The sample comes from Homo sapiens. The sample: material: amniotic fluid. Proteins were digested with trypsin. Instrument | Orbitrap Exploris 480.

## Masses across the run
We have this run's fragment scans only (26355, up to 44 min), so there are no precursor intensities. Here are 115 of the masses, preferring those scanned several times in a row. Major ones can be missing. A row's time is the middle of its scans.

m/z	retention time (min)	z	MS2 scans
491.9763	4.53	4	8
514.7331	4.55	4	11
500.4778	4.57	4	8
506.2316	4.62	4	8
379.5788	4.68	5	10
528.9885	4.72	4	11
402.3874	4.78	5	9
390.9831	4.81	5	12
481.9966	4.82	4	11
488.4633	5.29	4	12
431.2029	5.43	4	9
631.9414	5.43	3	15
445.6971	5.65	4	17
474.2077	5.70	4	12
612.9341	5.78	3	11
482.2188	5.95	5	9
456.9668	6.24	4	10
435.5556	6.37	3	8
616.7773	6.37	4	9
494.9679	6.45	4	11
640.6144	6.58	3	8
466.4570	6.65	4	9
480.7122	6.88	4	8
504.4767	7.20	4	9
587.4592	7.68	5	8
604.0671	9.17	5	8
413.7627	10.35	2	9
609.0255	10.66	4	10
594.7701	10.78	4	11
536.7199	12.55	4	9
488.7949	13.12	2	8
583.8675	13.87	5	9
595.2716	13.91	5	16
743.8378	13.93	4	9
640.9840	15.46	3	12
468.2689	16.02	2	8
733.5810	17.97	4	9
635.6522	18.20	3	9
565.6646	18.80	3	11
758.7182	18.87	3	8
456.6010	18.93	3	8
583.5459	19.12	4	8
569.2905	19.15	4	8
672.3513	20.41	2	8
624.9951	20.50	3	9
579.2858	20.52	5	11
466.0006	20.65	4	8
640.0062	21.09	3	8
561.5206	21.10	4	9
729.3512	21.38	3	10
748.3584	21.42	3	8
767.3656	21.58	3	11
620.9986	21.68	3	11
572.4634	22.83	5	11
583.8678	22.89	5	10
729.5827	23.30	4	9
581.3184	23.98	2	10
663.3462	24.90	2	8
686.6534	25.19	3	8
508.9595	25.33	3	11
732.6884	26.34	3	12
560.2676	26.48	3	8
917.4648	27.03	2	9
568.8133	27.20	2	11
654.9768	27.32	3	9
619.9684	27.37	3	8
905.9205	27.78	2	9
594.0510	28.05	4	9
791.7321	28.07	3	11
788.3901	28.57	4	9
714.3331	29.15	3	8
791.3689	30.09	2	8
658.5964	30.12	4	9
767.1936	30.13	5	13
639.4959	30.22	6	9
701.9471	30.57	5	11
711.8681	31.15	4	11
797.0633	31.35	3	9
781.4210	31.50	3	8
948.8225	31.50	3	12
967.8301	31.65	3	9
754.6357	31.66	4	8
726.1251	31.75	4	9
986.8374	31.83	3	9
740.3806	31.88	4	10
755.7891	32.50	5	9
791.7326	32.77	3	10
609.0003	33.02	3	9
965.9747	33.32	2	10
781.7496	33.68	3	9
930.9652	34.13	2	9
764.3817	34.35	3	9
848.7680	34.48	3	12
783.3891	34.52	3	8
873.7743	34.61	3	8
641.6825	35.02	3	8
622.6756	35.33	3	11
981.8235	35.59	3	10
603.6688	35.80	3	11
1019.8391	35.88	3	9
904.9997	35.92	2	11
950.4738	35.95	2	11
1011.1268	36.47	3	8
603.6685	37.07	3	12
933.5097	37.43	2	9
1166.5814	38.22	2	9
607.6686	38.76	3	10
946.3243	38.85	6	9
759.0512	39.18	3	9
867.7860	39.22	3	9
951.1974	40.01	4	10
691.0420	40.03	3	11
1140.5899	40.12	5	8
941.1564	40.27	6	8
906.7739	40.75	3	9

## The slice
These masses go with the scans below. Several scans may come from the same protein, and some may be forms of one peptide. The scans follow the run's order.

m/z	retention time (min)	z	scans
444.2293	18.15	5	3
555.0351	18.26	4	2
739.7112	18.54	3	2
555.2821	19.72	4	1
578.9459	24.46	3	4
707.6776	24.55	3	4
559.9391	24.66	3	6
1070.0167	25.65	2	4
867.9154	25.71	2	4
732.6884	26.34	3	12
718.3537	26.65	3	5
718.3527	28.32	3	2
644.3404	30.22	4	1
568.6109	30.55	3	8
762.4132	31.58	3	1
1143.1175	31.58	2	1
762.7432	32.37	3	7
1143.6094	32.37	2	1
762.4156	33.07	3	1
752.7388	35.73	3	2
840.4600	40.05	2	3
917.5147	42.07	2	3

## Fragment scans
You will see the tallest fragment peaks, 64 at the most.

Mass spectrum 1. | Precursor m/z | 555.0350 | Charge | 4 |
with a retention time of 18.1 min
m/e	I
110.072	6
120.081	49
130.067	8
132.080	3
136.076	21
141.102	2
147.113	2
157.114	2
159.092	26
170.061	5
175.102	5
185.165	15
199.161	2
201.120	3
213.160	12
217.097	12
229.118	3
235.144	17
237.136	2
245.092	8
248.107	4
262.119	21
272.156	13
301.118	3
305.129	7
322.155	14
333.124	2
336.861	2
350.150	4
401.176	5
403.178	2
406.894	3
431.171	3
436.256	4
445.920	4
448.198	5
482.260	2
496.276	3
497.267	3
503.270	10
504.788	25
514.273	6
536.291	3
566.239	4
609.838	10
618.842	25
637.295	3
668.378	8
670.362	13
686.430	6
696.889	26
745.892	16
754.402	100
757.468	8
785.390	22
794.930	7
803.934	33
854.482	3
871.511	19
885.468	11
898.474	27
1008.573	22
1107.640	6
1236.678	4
Putative IDs:
1. FNWYVDGVEVHNAKTK[+57.0215]PR, very low
2. FNWYVDGVEVHNAK[+57.0215]TKPR, very low
Peak labels for the leading candidate:
110.072	imm. H
120.081	imm. F
136.076	imm. Y
159.092	imm. W
229.118	internal VE
237.136	internal VH
245.092	b2-NH3
262.119	b2
322.155	internal WY-CO
336.861	y8^3
350.150	internal WY
431.171	b3-NH3
436.256	y7^2
445.920	y11^3
448.198	b3
496.276	y8-NH3^2
503.270	y13^3
504.788	y8^2
536.291	y14^3
609.838	y10-H2O^2
618.842	y10^2
668.378	y11^2
686.430	y5
696.889	y12^2
745.892	y13-NH3^2
754.402	y13^2
757.468	y6
794.930	y14-H2O^2
803.934	y14^2
854.482	y7-NH3
871.511	y7
885.468	y15^2
1008.573	y8
1107.640	y9
1236.678	y10

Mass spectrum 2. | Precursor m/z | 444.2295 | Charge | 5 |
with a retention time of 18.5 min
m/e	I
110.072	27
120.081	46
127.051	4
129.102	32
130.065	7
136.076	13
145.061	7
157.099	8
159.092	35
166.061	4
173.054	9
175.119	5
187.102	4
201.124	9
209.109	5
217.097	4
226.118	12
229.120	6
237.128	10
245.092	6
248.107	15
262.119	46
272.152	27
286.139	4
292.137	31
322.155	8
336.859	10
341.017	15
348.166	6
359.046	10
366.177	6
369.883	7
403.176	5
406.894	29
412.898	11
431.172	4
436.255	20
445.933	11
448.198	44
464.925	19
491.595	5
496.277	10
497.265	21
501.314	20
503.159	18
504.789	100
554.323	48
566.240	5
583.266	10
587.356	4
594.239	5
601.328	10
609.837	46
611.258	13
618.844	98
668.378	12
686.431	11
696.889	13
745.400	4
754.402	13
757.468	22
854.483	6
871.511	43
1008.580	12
Putative IDs:
1. FNWYVDGVEVHNAK[+57.0215]TKPR, fairly high
Peak labels:
110.072	imm. H
120.081	imm. F
136.076	imm. Y
145.061	internal DG-CO
159.092	imm. W
173.054	internal DG
175.119	y1
201.124	internal VE-CO
229.120	internal VE
245.092	b2-NH3
262.119	b2
286.139	internal GVE
336.859	y8^3
348.166	internal EVH-H2O
366.177	internal EVH
369.883	y9^3
412.898	y10^3
431.172	b3-NH3
436.255	y7^2
448.198	b3
464.925	y12^3
496.277	y8-NH3^2
501.314	y4
504.789	y8^2
554.323	y9^2
583.266	a4
594.239	b4-NH3
609.837	y10-H2O^2
611.258	b4
618.844	y10^2
668.378	y11^2
686.431	y5
696.889	y12^2
745.400	y13-H2O^2
754.402	y13^2
757.468	y6
854.483	y7-NH3
871.511	y7

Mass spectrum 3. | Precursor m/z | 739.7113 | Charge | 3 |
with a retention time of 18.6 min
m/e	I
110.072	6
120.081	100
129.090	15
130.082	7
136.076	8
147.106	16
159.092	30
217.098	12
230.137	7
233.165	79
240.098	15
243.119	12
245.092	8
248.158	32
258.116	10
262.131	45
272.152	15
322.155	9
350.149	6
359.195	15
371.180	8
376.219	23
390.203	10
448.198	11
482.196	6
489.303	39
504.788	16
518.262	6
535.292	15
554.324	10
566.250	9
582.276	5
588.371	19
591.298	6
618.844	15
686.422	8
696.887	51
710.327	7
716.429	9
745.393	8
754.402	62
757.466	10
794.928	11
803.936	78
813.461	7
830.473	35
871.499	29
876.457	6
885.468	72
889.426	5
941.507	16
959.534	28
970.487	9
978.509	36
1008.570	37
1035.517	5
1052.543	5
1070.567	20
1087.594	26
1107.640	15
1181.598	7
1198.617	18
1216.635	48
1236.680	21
Putative IDs:
1. FNWYVDGVEVHNAKTK[+57.0215]PR, very low
2. FNWYVDGVEVHNAK[+57.0215]TKPR, very low
Peak labels for the leading candidate:
110.072	imm. H
120.081	imm. F
136.076	imm. Y
159.092	imm. W
245.092	b2-NH3
322.155	internal WY-CO
350.149	internal WY
448.198	b3
504.788	y8^2
554.324	y9^2
618.844	y10^2
696.887	y12^2
710.327	b5
745.393	y13-H2O^2
754.402	y13^2
757.466	y6
794.928	y14-H2O^2
803.936	y14^2
876.457	y15-H2O^2
885.468	y15^2
978.509	y16^2
1008.570	y8
1107.640	y9
1236.680	y10

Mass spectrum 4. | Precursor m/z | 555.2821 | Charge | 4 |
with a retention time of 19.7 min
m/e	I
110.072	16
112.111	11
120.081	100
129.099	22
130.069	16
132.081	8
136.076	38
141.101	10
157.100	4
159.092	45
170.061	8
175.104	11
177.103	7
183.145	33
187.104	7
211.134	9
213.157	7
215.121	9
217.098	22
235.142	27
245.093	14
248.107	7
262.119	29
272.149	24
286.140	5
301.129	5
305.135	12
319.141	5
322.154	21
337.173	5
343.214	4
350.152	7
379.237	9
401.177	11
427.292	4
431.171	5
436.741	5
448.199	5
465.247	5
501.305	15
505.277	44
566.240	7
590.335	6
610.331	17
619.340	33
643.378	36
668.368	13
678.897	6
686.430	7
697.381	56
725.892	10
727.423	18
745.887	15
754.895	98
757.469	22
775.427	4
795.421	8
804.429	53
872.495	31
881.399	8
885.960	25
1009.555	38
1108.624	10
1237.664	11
Against scan 2, this peptide measures about 0.99 Da heavier. Shared peaks include that scan's b2 and b3. Shifted by that mass, divided by the ion's charge: scan 2's y7 to 872.495, y8^2 to 505.277, y10^2 to 619.340, y12^2 to 697.381, y13^2 to 754.895.
Putative IDs:
1. FNWYVDGVEVHNAK[+58.0055]TKPR, medium
Peak labels:
110.072	imm. H
120.081	imm. F
136.076	imm. Y
159.092	imm. W
245.093	b2-NH3
262.119	b2
286.140	internal GVE
301.129	internal NW
322.154	internal WY-CO
350.152	internal WY
431.171	b3-NH3
448.199	b3
465.247	internal VEVH
505.277	y8^2
610.331	y10-H2O^2
619.340	y10^2
697.381	y12^2
745.887	y13-H2O^2
754.895	y13^2
795.421	y14-H2O^2
804.429	y14^2
872.495	y7
885.960	y15^2
1009.555	y8
1108.624	y9
1237.664	y10

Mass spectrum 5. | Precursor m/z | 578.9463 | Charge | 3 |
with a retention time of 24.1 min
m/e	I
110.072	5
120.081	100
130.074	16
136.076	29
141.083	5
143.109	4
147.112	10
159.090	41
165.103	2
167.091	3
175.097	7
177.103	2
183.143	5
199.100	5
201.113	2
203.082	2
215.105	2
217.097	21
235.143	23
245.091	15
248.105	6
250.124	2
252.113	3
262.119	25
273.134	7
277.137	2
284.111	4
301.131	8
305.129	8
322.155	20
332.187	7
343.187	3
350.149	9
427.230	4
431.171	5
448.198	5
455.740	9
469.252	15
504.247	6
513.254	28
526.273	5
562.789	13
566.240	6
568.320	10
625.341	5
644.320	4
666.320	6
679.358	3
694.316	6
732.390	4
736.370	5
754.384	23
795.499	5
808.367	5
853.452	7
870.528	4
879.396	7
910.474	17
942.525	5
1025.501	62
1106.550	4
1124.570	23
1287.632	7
Putative IDs:
1. FNWYVDGVEVH[+57.0215]NAK, low
2. FNWYVDGVE[+57.0215]VHNAK, very low
Peak labels for the leading candidate:
110.072	imm. H
120.081	imm. F
136.076	imm. Y
147.112	y1
159.090	imm. W
245.091	b2-NH3
262.119	b2
273.134	internal NW-CO
301.131	internal NW
322.155	internal WY-CO
350.149	internal WY
427.230	y7^2
431.171	b3-NH3
448.198	b3
455.740	y8^2
504.247	y9-H2O^2
513.254	y9^2
526.273	y4
562.789	y10^2
625.341	y5
644.320	y11^2
736.370	y6-H2O
754.384	y6
853.452	y7
910.474	y8
1025.501	y9
1106.550	y10-H2O
1124.570	y10
1287.632	y11

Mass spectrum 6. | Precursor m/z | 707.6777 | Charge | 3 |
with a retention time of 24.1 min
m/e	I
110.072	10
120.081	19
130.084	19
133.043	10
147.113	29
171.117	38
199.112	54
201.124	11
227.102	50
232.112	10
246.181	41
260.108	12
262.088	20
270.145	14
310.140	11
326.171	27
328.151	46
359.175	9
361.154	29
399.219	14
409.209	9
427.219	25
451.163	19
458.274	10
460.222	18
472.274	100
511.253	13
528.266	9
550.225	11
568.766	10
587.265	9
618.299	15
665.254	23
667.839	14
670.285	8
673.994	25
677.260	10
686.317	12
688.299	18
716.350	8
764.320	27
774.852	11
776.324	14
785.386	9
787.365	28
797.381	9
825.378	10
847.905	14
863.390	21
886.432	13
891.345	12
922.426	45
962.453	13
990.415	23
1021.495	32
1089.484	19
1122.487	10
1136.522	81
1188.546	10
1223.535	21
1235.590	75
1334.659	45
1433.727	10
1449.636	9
Putative IDs:
1. TPEVTC[+57.0215]VVVDVS[-18.0106]HEDPEVK, medium
2. TPEVTC[+57.0215]VVVDVSHED[-18.0106]PEVK, very low
3. TPEVTC[+57.0215]VVVDVSHE[-18.0106]DPEVK, very low
Peak labels for the leading candidate:
110.072	imm. H
133.043	imm. C(cam)
147.113	y1
201.124	internal VT
227.102	internal PE
232.112	internal C[+57.0215]V-CO
246.181	y2
260.108	internal C[+57.0215]V
262.088	internal TC[+57.0215]
310.140	b3-H2O
326.171	internal PEV
328.151	b3
359.175	internal C[+57.0215]VV
361.154	internal VTC[+57.0215]
409.209	b4-H2O
427.219	b4
460.222	internal VTC[+57.0215]V
472.274	y4
511.253	y9^2
528.266	b5
568.766	y10^2
618.299	y11^2
667.839	y12^2
670.285	b6-H2O
673.994	y18^3
686.317	internal PEVTC[+57.0215]V
688.299	b6
716.350	y6
787.365	b7
797.381	y14^2
825.378	b15^2
847.905	y15^2
886.432	b8
922.426	y8
1021.495	y9
1136.522	y10
1235.590	y11
1334.659	y12
1433.727	y13

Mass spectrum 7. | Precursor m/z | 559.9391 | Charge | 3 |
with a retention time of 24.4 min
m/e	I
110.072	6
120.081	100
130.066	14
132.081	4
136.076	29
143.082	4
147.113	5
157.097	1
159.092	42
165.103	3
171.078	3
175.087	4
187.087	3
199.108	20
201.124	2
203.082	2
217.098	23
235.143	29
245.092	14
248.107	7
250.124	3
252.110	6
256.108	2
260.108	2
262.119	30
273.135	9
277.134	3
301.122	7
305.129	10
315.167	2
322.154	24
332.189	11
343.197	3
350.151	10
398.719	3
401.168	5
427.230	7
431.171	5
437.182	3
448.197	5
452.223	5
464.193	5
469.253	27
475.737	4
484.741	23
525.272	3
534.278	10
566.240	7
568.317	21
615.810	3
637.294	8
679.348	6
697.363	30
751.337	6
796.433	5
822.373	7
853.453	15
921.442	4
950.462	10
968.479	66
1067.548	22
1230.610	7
Compared with scan 2, this peptide measures about 539.32 Da lighter. Shared peaks include that scan's b2 and b3. Moved by the same mass, divided by the ion's charge: scan 2's y5 to 147.113 (y1 here), y7 to 332.189 (y3 here), y11^2 to 398.719 (y7^2 here), y12^2 to 427.230 (y8^2 here), y13^2 to 484.741 (y9^2 here).
Putative IDs:
1. FNWYVDGVEVHNAK, high
Peak labels:
110.072	imm. H
120.081	imm. F
136.076	imm. Y
147.113	y1
157.097	internal GV
159.092	imm. W
201.124	y2-NH3
245.092	b2-NH3
252.110	internal HN
262.119	b2
315.167	y3-NH3
322.154	internal WY-CO
332.189	y3
350.151	internal WY
398.719	y7^2
401.168	internal DGVE
427.230	y8^2
431.171	b3-NH3
448.197	b3
452.223	y4-NH3
464.193	internal NWY
469.253	y4
475.737	y9-H2O^2
484.741	y9^2
525.272	y10-H2O^2
534.278	y10^2
568.317	y5
615.810	y11^2
679.348	y6-H2O
697.363	y6
796.433	y7
853.453	y8
950.462	y9-H2O
968.479	y9
1067.548	y10
1230.610	y11

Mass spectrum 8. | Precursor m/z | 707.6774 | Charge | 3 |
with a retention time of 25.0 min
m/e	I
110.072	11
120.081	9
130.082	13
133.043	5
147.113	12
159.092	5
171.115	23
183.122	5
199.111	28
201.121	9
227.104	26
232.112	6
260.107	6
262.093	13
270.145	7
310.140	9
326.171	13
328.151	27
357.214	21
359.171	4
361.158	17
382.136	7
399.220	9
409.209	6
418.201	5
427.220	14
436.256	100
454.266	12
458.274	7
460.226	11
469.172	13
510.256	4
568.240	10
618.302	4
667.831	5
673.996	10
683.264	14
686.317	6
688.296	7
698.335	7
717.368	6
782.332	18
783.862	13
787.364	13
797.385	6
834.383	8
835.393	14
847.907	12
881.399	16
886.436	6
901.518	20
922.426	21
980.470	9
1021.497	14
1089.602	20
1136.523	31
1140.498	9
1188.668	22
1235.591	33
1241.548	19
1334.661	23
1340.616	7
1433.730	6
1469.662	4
Putative IDs:
1. TPEVTC[+57.0215]VVVDVSHEDPE[-18.0106]VK, fairly high
Peak labels:
110.072	imm. H
133.043	imm. C(cam)
147.113	y1
171.115	a2
227.104	internal PE
232.112	internal C[+57.0215]V-CO
260.107	internal C[+57.0215]V
310.140	b3-H2O
326.171	internal PEV
328.151	b3
357.214	y3
382.136	internal HED
409.209	b4-H2O
418.201	y7^2
427.220	b4
436.256	y4-H2O
454.266	y4
460.226	internal VTC[+57.0215]V
469.172	internal SHED
510.256	b5-H2O
618.302	y11^2
667.831	y12^2
673.996	y18^3
686.317	internal PEVTC[+57.0215]V
688.296	b6
698.335	y6
717.368	y13^2
787.364	b7
797.385	y14^2
834.383	b15^2
835.393	y7
847.907	y15^2
886.436	b8
922.426	y8
1021.497	y9
1136.523	y10
1235.591	y11
1334.661	y12
1433.730	y13

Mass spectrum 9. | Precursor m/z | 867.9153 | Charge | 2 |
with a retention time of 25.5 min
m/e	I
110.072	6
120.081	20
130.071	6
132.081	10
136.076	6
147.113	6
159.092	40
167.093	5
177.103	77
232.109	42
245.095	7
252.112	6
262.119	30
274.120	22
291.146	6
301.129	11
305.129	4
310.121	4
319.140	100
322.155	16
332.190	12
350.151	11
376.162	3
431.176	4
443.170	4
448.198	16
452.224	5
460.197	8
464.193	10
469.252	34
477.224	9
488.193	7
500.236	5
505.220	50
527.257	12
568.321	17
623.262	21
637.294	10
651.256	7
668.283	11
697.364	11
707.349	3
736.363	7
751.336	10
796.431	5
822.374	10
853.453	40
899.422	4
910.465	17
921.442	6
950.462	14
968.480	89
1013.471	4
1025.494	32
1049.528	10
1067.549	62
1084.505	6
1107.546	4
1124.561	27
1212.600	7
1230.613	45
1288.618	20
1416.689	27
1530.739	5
Against scan 7, the neutral mass is about 57.02 Da heavier. The peaks in common include that scan's y4, y5, y6, y7, y8, y9, y10 and y11. Shifted by that mass: that scan's b2 to 319.140, b3 to 505.220.
Putative IDs:
1. [+57.0215]-FNWYVDGVEVHNAK, fairly high
Peak labels:
110.072	imm. H
120.081	imm. F
136.076	imm. Y
147.113	y1
159.092	imm. W
177.103	a1
291.146	a2
301.129	b2-H2O
319.140	b2
322.155	internal WY-CO
332.190	y3
350.151	internal WY
452.224	y4-NH3
464.193	internal NWY
469.252	y4
477.224	a3
488.193	b3-NH3
505.220	b3
568.321	y5
651.256	b4-NH3
668.283	b4
697.364	y6
796.431	y7
853.453	y8
950.462	y9-H2O
968.480	y9
1067.549	y10
1212.600	y11-H2O
1230.613	y11
1416.689	y12
1530.739	y13

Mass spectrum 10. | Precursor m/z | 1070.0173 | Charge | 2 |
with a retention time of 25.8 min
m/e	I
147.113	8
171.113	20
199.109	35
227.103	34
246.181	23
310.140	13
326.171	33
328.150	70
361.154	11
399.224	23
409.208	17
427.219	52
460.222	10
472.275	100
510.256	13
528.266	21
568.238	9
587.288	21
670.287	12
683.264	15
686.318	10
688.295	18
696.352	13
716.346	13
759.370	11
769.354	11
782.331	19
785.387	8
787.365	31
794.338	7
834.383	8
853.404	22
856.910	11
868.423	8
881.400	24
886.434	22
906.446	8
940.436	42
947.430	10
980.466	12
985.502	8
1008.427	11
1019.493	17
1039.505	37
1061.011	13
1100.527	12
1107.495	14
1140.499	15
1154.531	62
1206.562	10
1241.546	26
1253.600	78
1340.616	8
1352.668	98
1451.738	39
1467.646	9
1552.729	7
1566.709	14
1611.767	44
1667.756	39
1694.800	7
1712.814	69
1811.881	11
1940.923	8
Relative to scan 8, this peptide measures about 18.01 Da heavier. Shared peaks include that scan's b3, b4, b6, b7, b8, b15^2 and y1. Shifted by that mass: scan 8's y4 to 472.275, y6 to 716.346, y7 to 853.404, y8 to 940.436, y9 to 1039.505.
Putative IDs:
1. TPEVTC[+57.0215]VVVDVSHEDPEVK, high
Peak labels:
147.113	y1
171.113	a2
199.109	b2
227.103	internal PE
246.181	y2
310.140	b3-H2O
326.171	internal PEV
328.150	b3
361.154	internal VTC[+57.0215]
399.224	a4
409.208	b4-H2O
427.219	b4
460.222	internal VTC[+57.0215]V
472.275	y4
510.256	b5-H2O
528.266	b5
670.287	b6-H2O
686.318	internal PEVTC[+57.0215]V
688.295	b6
716.346	y6
759.370	a7
769.354	b7-H2O
787.365	b7
834.383	b15^2
853.404	y7
856.910	y15^2
868.423	b8-H2O
886.434	b8
906.446	y16^2
940.436	y8
947.430	b17^2
985.502	b9
1019.493	y18^2
1039.505	y9
1061.011	parent-H2O^2
1100.527	b10
1154.531	y10
1253.600	y11
1352.668	y12
1451.738	y13
1552.729	b14
1611.767	y14
1667.756	b15
1694.800	y15-H2O
1712.814	y15
1811.881	y16
1940.923	y17

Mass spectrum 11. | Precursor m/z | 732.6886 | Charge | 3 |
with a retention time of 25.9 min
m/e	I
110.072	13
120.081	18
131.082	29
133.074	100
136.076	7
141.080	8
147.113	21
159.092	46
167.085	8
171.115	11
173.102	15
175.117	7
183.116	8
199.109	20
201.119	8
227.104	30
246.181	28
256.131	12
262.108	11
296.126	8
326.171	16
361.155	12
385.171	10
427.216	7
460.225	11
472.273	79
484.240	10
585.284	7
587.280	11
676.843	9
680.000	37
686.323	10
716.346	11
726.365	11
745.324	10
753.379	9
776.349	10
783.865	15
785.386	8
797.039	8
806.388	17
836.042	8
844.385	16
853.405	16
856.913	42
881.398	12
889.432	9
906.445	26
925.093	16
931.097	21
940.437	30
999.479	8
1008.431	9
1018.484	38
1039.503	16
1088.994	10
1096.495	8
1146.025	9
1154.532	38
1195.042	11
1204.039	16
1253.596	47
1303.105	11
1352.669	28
Relative to scan 10, this peptide measures about 57.02 Da heavier. Shared peaks include scan 10's y7, y8, y9, y10, y11, y12, y15^2 and y16^2. Shifted by that mass: that scan's b3 to 385.171, b4 to 484.240, b5 to 585.284, b6 to 745.324, b7 to 844.385.
Putative IDs:
1. TPE[+57.0215]VTC[+57.0215]VVVDVSHEDPEVK, fairly high
2. [+57.0215]-TPEVTC[+57.0215]VVVDVSHEDPEVK, very low
Peak labels for the leading candidate:
110.072	imm. H
147.113	y1
171.115	a2
199.109	b2
227.104	internal PE
246.181	y2
326.171	internal PEV
361.155	internal VTC[+57.0215]
385.171	b3
460.225	internal VTC[+57.0215]V
472.273	y4
484.240	b4
585.284	b5
676.843	y12^2
716.346	y6
726.365	y13^2
745.324	b6
806.388	y14^2
844.385	b7
853.405	y7
856.913	y15^2
906.445	y16^2
940.437	y8
999.479	y17^2
1039.503	y9
1154.532	y10
1253.596	y11
1352.669	y12

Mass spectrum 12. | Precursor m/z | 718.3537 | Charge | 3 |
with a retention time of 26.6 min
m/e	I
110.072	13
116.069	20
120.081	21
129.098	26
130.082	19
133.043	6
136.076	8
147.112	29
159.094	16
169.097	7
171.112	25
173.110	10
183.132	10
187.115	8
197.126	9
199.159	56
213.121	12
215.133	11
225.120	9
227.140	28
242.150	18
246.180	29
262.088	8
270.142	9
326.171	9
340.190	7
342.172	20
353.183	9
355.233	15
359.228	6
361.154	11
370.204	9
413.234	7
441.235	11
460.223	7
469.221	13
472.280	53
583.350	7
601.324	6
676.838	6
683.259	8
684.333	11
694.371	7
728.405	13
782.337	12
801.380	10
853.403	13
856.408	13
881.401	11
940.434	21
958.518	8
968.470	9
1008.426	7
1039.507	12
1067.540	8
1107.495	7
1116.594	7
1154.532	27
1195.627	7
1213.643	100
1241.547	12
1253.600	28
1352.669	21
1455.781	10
Compared with scan 10, the neutral mass is about 14.02 Da heavier. Shared peaks include scan 10's y2, y4, y7, y8, y9, y10, y11 and y12. Shifted by that mass: that scan's b4 to 441.235, b7 to 801.380.
Putative IDs:
1. TPE[+14.0157]VTC[+57.0215]VVVDVSHEDPEVK, low
Peak labels:
110.072	imm. H
133.043	imm. C(cam)
147.112	y1
171.112	a2
246.180	y2
326.171	internal PEV
361.154	internal VTC[+57.0215]
441.235	b4
460.223	internal VTC[+57.0215]V
472.280	y4
676.838	y12^2
801.380	b7
853.403	y7
940.434	y8
1039.507	y9
1154.532	y10
1253.600	y11
1352.669	y12

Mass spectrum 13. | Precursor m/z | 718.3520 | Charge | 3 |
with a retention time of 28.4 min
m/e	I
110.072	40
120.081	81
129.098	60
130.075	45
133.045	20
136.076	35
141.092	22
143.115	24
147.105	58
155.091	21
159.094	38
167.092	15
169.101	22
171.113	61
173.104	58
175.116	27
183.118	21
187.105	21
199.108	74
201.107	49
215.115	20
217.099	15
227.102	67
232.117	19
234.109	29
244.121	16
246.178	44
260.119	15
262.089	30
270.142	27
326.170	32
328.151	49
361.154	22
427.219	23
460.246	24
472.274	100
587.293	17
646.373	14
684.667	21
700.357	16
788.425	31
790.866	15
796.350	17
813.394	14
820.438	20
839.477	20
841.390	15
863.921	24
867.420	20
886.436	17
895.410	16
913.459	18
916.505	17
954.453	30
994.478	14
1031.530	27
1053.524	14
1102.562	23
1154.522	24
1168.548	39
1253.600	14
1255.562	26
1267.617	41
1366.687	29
Compared with scan 10, the neutral mass is about 14.01 Da heavier. Recurring here: that scan's b2, b3, b4, b8, y2 and y4. Shifted by that mass, divided by the ion's charge: that scan's b15^2 to 841.390, y7 to 867.420, y8 to 954.453, y9 to 1053.524, y10 to 1168.548.
Putative IDs:
1. TPEVTC[+57.0215]VVVDVSHE[+14.0157]DPEVK, medium
2. TPEVTC[+57.0215]VVVDVSHED[+14.0157]PEVK, very low
Peak labels for the leading candidate:
110.072	imm. H
171.113	a2
199.108	b2
246.178	y2
326.170	internal PEV
328.151	b3
361.154	internal VTC[+57.0215]
427.219	b4
472.274	y4
684.667	y18^3
813.394	y14^2
841.390	b15^2
863.921	y15^2
867.420	y7
886.436	b8
913.459	y16^2
954.453	y8
1053.524	y9
1168.548	y10
1267.617	y11
1366.687	y12

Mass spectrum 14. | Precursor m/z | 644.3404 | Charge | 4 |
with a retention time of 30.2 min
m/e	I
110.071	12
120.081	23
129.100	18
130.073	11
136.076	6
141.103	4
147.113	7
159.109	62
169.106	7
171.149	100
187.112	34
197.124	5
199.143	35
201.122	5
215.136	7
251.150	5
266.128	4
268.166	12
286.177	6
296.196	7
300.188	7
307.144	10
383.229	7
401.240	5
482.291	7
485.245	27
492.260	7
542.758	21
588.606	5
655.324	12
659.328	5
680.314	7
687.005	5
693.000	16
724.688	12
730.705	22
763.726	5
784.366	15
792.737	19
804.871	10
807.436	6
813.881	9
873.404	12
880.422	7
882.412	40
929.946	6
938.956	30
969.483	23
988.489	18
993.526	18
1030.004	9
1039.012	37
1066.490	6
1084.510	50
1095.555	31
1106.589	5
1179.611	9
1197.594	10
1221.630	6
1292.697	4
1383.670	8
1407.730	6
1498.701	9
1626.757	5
Putative IDs:
1. VVSVLTVLHQDWLNGKEYK[+58.0055]C[+57.0215]K, very low
2. VVSVLTVLHQDWLNGK[+58.0055]EYKC[+57.0215]K, very low
Peak labels for the leading candidate:
110.071	imm. H
136.076	imm. Y
147.113	y1
171.149	a2
199.143	b2
201.122	internal TV
251.150	internal LH
268.166	b3-H2O
286.177	b3
307.144	y2
401.240	internal SVLT
542.758	y8^2
588.606	y13^3
659.328	y15^3
730.705	y17^3
763.726	y18^3
792.737	y19^3
804.871	y12-H2O^2
813.881	y12^2
873.404	y13-H2O^2
882.412	y13^2
929.946	y14-H2O^2
938.956	y14^2
988.489	y15^2
1030.004	y16-H2O^2
1039.012	y16^2
1066.490	y8-H2O
1084.510	y8
1095.555	y17^2
1197.594	y9
1383.670	y10
1498.701	y11
1626.757	y12

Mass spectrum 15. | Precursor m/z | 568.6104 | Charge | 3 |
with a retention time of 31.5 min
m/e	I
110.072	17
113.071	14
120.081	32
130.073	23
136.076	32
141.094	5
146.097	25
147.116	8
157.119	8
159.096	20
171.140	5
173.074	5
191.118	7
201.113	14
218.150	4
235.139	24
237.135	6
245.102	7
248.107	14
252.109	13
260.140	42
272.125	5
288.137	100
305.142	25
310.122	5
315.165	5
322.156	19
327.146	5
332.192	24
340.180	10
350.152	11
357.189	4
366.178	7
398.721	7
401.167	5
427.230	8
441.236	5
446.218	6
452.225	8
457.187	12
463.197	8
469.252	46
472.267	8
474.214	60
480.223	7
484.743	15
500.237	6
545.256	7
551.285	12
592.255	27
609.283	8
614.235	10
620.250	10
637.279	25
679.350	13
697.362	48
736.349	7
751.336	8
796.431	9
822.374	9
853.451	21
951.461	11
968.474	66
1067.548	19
Relative to scan 7, the neutral mass is about 26.01 Da heavier. The peaks in common include that scan's y6, y7, y7^2, y8, y8^2, y9, y9^2 and y10. Moved by the same mass: that scan's b2 to 288.137, b3 to 474.214.
Putative IDs:
1. [+26.0157]-FNWYVDGVEVHNAK, medium
Peak labels:
110.072	imm. H
120.081	imm. F
136.076	imm. Y
146.097	a1
218.150	y2
237.135	internal VH
252.109	internal HN
260.140	a2
272.125	internal VDG
288.137	b2
315.165	y3-NH3
322.156	internal WY-CO
332.192	y3
340.180	y6-H2O^2
350.152	internal WY
366.178	internal EVH
398.721	y7^2
401.167	internal DGVE
427.230	y8^2
446.218	a3
452.225	y4-NH3
457.187	b3-NH3
469.252	y4
474.214	b3
480.223	internal EVHN
484.743	y9^2
609.283	a4
620.250	b4-NH3
637.279	b4
679.350	y6-H2O
697.362	y6
736.349	b5
796.431	y7
853.451	y8
951.461	y9-NH3
968.474	y9
1067.548	y10

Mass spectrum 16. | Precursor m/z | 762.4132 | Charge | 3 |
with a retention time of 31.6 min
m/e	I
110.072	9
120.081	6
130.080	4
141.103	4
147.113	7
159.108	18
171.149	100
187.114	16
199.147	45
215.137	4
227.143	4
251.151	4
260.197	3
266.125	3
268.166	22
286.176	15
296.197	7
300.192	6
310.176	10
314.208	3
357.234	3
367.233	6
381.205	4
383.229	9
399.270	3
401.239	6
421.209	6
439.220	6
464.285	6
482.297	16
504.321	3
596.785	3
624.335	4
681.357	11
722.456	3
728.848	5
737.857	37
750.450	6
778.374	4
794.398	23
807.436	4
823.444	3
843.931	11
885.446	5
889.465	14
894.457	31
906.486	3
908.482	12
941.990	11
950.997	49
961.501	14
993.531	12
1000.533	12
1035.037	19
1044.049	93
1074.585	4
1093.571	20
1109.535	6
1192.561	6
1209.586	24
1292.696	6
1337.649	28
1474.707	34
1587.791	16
Putative IDs:
1. VVSVLTVLHQDWLNGK[+57.0215]EYK, fairly high
Peak labels:
110.072	imm. H
147.113	y1
171.149	a2
215.137	internal LT
251.151	internal LH
266.125	internal HQ
268.166	b3-H2O
286.176	b3
296.197	internal VLT-H2O
300.192	internal SVL
310.176	y2
314.208	internal VLT
367.233	b4-H2O
401.239	internal SVLT
421.209	y3-H2O
439.220	y3
596.785	y9-NH3^2
624.335	y4
681.357	y5
728.848	y11-H2O^2
737.857	y11^2
778.374	y6-NH3
794.398	y12^2
843.931	y13^2
885.446	y14-H2O^2
894.457	y14^2
908.482	y7
941.990	y15-H2O^2
950.997	y15^2
1000.533	y16^2
1035.037	y17-H2O^2
1044.049	y17^2
1192.561	y9-NH3
1209.586	y9
1337.649	y10
1474.707	y11
1587.791	y12

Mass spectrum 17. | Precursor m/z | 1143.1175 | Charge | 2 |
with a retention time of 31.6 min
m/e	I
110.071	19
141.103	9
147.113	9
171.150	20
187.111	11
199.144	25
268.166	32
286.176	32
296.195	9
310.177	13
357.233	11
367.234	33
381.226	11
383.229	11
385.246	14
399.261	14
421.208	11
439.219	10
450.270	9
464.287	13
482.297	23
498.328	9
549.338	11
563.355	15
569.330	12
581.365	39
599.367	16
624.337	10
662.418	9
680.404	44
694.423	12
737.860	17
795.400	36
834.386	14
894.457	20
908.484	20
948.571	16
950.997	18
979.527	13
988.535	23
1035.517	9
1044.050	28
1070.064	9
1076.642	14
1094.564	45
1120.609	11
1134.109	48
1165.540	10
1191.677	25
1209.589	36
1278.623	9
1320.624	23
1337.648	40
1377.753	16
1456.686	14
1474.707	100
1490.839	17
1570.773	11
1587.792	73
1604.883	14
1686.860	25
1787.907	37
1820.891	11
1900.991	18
Same neutral mass as scan 16, in a different charge state and at about the same time. The peaks in common include scan 16's y9, y10, y11, y11^2, y12, y14^2, y15^2 and y17^2.
Putative IDs:
1. VVSVLTVLHQDWLNGK[+57.0215]EYK, fairly high
Peak labels:
110.071	imm. H
147.113	y1
171.150	a2
199.144	b2
268.166	b3-H2O
286.176	b3
310.177	y2
367.234	b4-H2O
385.246	b4
399.261	internal VSVL
421.208	y3-H2O
439.219	y3
498.328	b5
581.365	b6-H2O
624.337	y4
737.860	y11^2
795.400	y6
894.457	y14^2
908.484	y7
950.997	y15^2
979.527	b17-H2O^2
988.535	b17^2
1044.050	y17^2
1070.064	b18^2
1076.642	b10
1094.564	y8
1134.109	parent-H2O^2
1191.677	b11
1209.589	y9
1320.624	y10-NH3
1337.648	y10
1377.753	b12
1456.686	y11-H2O
1474.707	y11
1490.839	b13
1570.773	y12-NH3
1587.792	y12
1604.883	b14
1686.860	y13
1787.907	y14
1900.991	y15

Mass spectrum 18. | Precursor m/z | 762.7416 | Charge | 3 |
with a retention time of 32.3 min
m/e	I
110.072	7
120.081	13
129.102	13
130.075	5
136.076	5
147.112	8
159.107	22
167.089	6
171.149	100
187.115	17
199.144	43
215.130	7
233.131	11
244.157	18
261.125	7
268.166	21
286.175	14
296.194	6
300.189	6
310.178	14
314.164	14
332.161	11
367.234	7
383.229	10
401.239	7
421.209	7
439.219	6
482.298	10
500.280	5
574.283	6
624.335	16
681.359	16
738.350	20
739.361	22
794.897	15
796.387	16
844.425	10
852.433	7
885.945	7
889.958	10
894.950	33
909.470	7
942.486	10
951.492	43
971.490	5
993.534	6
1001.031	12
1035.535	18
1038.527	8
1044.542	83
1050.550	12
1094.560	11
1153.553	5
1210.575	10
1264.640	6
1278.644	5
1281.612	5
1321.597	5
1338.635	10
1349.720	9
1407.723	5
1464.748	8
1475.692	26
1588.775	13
Putative IDs:
1. VVSVLTVLHQDWLNGK[+58.0055]EYK, low
Peak labels:
110.072	imm. H
129.102	y1-H2O
136.076	imm. Y
147.112	y1
171.149	a2
199.144	b2
268.166	b3-H2O
286.175	b3
300.189	internal SVL
310.178	y2
367.234	b4-H2O
401.239	internal SVLT
421.209	y3-H2O
439.219	y3
738.350	y11^2
794.897	y12^2
796.387	y6
844.425	y13^2
885.945	y14-H2O^2
894.950	y14^2
909.470	y7
942.486	y15-H2O^2
951.492	y15^2
1001.031	y16^2
1035.535	y17-H2O^2
1044.542	y17^2
1210.575	y9
1321.597	y10-NH3
1338.635	y10
1475.692	y11
1588.775	y12

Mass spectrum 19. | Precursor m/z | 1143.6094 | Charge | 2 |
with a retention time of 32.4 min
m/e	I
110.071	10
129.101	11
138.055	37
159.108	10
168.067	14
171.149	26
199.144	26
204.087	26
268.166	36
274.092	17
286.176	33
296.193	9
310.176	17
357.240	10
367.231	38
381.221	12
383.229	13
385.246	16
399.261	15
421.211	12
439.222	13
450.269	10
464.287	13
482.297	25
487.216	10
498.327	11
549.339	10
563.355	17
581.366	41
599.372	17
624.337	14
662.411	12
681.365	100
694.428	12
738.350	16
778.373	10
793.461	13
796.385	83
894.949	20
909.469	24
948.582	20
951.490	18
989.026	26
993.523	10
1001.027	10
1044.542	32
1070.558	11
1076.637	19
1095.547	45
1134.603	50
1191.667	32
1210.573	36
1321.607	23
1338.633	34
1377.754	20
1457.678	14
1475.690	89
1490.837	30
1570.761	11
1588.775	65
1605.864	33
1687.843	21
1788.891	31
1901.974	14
Putative IDs:
1. VVSVLTVLHQDWLNGK[+58.0055]EYK, low
Peak labels:
110.071	imm. H
129.101	y1-H2O
171.149	a2
199.144	b2
268.166	b3-H2O
286.176	b3
310.176	y2
367.231	b4-H2O
385.246	b4
399.261	internal VSVL
421.211	y3-H2O
439.222	y3
487.216	internal NGK[+58.0055]E
498.327	b5
581.366	b6-H2O
599.372	b6
738.350	y11^2
778.373	y6-H2O
796.385	y6
894.949	y14^2
909.469	y7
948.582	b9
951.490	y15^2
989.026	b17^2
1001.027	y16^2
1044.542	y17^2
1070.558	b18^2
1076.637	b10
1095.547	y8
1134.603	parent-H2O^2
1191.667	b11
1210.573	y9
1321.607	y10-NH3
1338.633	y10
1377.754	b12
1457.678	y11-H2O
1475.690	y11
1490.837	b13
1570.761	y12-H2O
1588.775	y12
1687.843	y13
1788.891	y14
1901.974	y15

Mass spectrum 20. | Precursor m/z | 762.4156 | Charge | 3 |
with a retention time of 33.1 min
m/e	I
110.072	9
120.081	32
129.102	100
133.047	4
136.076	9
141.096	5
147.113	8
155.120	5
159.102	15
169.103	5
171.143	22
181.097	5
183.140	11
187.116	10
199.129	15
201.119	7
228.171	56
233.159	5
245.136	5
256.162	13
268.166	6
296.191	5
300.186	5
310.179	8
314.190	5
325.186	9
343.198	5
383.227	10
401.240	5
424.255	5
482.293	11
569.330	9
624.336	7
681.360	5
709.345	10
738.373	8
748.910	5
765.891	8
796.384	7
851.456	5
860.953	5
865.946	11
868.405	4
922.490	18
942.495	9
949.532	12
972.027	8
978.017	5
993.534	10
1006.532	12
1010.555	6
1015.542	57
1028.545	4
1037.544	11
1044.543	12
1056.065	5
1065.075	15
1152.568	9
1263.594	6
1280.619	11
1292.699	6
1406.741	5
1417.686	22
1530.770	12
Putative IDs:
1. [+57.0215]-VVSVLTVLHQDWLNGKEYK, medium
Peak labels:
110.072	imm. H
129.102	a1
136.076	imm. Y
147.113	y1
228.171	a2
256.162	b2
310.179	y2
325.186	b3-H2O
343.198	b3
401.240	internal SVLT
424.255	b4-H2O
624.336	y5
709.345	y11^2
738.373	y6
765.891	y12^2
851.456	y7
865.946	y14^2
922.490	y15^2
972.027	y16^2
1006.532	y17-H2O^2
1015.542	y17^2
1037.544	y8
1056.065	y18-H2O^2
1065.075	y18^2
1152.568	y9
1263.594	y10-NH3
1280.619	y10
1417.686	y11
1530.770	y12

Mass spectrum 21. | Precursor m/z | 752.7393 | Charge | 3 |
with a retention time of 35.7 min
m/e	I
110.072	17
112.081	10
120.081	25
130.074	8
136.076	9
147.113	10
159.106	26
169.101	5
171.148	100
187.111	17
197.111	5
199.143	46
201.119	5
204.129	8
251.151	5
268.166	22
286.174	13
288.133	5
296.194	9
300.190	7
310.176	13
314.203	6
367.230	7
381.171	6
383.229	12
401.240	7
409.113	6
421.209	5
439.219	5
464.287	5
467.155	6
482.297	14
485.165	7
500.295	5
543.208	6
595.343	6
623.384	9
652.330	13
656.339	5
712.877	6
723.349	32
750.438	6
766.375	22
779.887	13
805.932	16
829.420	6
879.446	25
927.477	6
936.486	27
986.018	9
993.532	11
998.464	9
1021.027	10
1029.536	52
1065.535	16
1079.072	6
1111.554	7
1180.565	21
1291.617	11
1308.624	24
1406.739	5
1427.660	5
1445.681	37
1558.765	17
Compared with scan 16, the neutral mass is about 29.02 Da lighter. The peaks in common include scan 16's b3, y1, y2 and y3. Moved by the same mass, divided by the ion's charge: that scan's y5 to 652.330, y9 to 1180.565, y10 to 1308.624, y11 to 1445.681, y11^2 to 723.349.
Putative IDs:
1. VVSVLTVLHQDWLNGK[+27.9949]EYK, fairly high
Peak labels:
110.072	imm. H
136.076	imm. Y
147.113	y1
171.148	a2
199.143	b2
251.151	internal LH
268.166	b3-H2O
286.174	b3
300.190	internal SVL
310.176	y2
367.230	b4-H2O
401.240	internal SVLT
421.209	y3-H2O
439.219	y3
652.330	y5
723.349	y11^2
766.375	y6
779.887	y12^2
829.420	y13^2
927.477	y15-H2O^2
936.486	y15^2
986.018	y16^2
1021.027	y17-NH3^2
1029.536	y17^2
1065.535	y8
1079.072	y18^2
1180.565	y9
1308.624	y10
1427.660	y11-H2O
1445.681	y11
1558.765	y12

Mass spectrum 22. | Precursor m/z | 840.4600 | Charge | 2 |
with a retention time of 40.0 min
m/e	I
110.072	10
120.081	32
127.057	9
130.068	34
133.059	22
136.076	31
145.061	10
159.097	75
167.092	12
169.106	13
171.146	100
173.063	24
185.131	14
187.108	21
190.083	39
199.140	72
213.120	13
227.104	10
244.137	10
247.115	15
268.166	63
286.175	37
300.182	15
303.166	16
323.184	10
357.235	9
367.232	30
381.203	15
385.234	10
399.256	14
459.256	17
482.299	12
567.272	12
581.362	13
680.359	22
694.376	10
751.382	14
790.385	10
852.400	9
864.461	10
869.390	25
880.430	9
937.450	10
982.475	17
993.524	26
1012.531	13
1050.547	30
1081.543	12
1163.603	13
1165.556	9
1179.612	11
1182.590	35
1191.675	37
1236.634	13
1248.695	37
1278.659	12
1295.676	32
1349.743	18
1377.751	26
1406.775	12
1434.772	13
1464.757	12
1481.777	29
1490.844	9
Against scan 16, this peptide measures about 605.31 Da lighter. Shared peaks include scan 16's b3. Moved by the same mass: that scan's y7 to 303.166 (y3 here), y11 to 869.390 (y7 here), y12 to 982.475 (y8 here).
Putative IDs:
1. VVSVLTVLHQDWLNG, high
Peak labels:
110.072	imm. H
187.108	internal VS
190.083	y2
268.166	b3-H2O
286.175	b3
303.166	y3
367.232	b4-H2O
581.362	b6-H2O
869.390	y7
982.475	y8
1081.543	y9
1165.556	y10-NH3
1182.590	y10
1191.675	b11
1278.659	y11-NH3
1295.676	y11
1377.751	b12
1464.757	y13-NH3
1481.777	y13
1490.844	b13

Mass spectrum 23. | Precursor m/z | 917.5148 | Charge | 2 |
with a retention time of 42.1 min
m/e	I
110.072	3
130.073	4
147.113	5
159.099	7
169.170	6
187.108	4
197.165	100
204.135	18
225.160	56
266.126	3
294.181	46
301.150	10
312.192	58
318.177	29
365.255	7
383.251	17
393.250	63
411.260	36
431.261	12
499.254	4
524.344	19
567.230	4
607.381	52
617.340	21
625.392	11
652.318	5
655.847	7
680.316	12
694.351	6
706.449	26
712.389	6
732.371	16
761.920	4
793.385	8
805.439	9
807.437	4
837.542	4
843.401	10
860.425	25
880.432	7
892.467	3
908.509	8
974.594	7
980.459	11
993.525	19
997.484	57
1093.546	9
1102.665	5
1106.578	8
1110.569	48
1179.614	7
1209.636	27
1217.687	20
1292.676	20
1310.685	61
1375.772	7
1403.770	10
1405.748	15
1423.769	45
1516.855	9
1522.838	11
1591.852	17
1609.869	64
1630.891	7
Putative IDs:
1. [+26.0157]-VVSVLTVLHQDWLNGK, fairly high
Peak labels:
110.072	imm. H
147.113	y1
187.108	y2-NH3
197.165	a2
204.135	y2
225.160	b2
266.126	internal HQ
294.181	b3-H2O
301.150	y3-NH3
312.192	b3
318.177	y3
393.250	b4-H2O
411.260	b4
431.261	y4
524.344	b5
567.230	internal HQDW
607.381	b6-H2O
617.340	y5
625.392	b6
655.847	y11^2
706.449	b7-H2O
712.389	y12^2
732.371	y6
761.920	y13^2
805.439	y14^2
807.437	b14-NH3^2
837.542	b8
843.401	y7-NH3
860.425	y7
908.509	parent-H2O^2
974.594	b9
980.459	y8-NH3
997.484	y8
1093.546	y9-NH3
1102.665	b10
1110.569	y9
1209.636	y10
1217.687	b11
1292.676	y11-H2O
1310.685	y11
1375.772	a12
1403.770	b12
1405.748	y12-H2O
1423.769	y12
1516.855	b13
1522.838	y13
1591.852	y14-H2O
1609.869	y14
1630.891	b14

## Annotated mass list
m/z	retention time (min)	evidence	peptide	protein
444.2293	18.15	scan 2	FNWYVDGVEVHNAK[+57.0215]TKPR	Immunoglobulin gamma-1 heavy chain (P0DOX5) (or a close relative)
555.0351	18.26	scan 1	FNWYVDGVEVHNAKTK[+57.0215]PR (only a guess)	Immunoglobulin gamma-1 heavy chain (P0DOX5) (or a close relative), if the peptide is right
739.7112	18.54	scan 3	FNWYVDGVEVHNAKTK[+57.0215]PR (only a guess)	Immunoglobulin gamma-1 heavy chain (P0DOX5) (or a close relative), if the peptide is right
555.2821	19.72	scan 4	FNWYVDGVEVHNAK[+58.0055]TKPR (uncertain)	Immunoglobulin gamma-1 heavy chain (P0DOX5) (or a close relative), if the peptide is right
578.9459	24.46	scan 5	FNWYVDGVEVH[+57.0215]NAK (only a guess)	Immunoglobulin gamma-1 heavy chain (P0DOX5) (or a close relative), if the peptide is right
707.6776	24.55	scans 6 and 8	TPEVTC[+57.0215]VVVDVSHEDPE[-18.0106]VK	Immunoglobulin gamma-1 heavy chain (P0DOX5) (or a close relative)
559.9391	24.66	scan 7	FNWYVDGVEVHNAK	Immunoglobulin gamma-1 heavy chain (P0DOX5) (or a close relative)
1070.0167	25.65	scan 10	TPEVTC[+57.0215]VVVDVSHEDPEVK	Immunoglobulin gamma-1 heavy chain (P0DOX5) (or a close relative)
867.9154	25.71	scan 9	[+57.0215]-FNWYVDGVEVHNAK	Immunoglobulin gamma-1 heavy chain (P0DOX5) (or a close relative)
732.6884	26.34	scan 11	TPE[+57.0215]VTC[+57.0215]VVVDVSHEDPEVK (site uncertain)	Immunoglobulin gamma-1 heavy chain (P0DOX5) (or a close relative)
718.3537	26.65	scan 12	TPE[+14.0157]VTC[+57.0215]VVVDVSHEDPEVK (uncertain)	Immunoglobulin gamma-1 heavy chain (P0DOX5) (or a close relative), if the peptide is right
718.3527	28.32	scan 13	TPEVTC[+57.0215]VVVDVSHE[+14.0157]DPEVK (site uncertain)	Immunoglobulin gamma-1 heavy chain (P0DOX5) (or a close relative)
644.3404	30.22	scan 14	VVSVLTVLHQDWLNGKEYK[+58.0055]C[+57.0215]K (only a guess)	Immunoglobulin gamma-1 heavy chain (P0DOX5) (or a close relative), if the peptide is right
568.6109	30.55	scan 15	[+26.0157]-FNWYVDGVEVHNAK (uncertain)	Immunoglobulin gamma-1 heavy chain (P0DOX5) (or a close relative), if the peptide is right
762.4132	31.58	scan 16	VVSVLTVLHQDWLNGK[+57.0215]EYK	Immunoglobulin gamma-1 heavy chain (P0DOX5) (or a close relative)
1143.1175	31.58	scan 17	VVSVLTVLHQDWLNGK[+57.0215]EYK	Immunoglobulin gamma-1 heavy chain (P0DOX5) (or a close relative)
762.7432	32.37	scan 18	VVSVLTVLHQDWLNGK[+58.0055]EYK (only a guess)	Immunoglobulin gamma-1 heavy chain (P0DOX5) (or a close relative), if the peptide is right
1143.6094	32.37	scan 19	VVSVLTVLHQDWLNGK[+58.0055]EYK (only a guess)	Immunoglobulin gamma-1 heavy chain (P0DOX5) (or a close relative), if the peptide is right
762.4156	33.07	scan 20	[+57.0215]-VVSVLTVLHQDWLNGKEYK (uncertain)	Immunoglobulin gamma-1 heavy chain (P0DOX5) (or a close relative), if the peptide is right
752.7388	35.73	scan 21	VVSVLTVLHQDWLNGK[+27.9949]EYK	Immunoglobulin gamma-1 heavy chain (P0DOX5) (or a close relative)
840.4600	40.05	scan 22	VVSVLTVLHQDWLNG	Immunoglobulin gamma-1 heavy chain (P0DOX5) (or a close relative)
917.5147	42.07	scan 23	[+26.0157]-VVSVLTVLHQDWLNGK	Immunoglobulin gamma-1 heavy chain (P0DOX5) (or a close relative)

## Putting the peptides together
- Scans 2, 6, 7, 8, 9, 10, 11, 13, 16, 17, 21, 22 and 23: 6 peptides of Immunoglobulin gamma-1 heavy chain (P0DOX5). These scans cover residues 258-294 and 304-322 of its 449 residues. Each could also come from a close relative. Scans 1, 3, 4, 5, 12, 14, 15, 18, 19 and 20 may belong here too.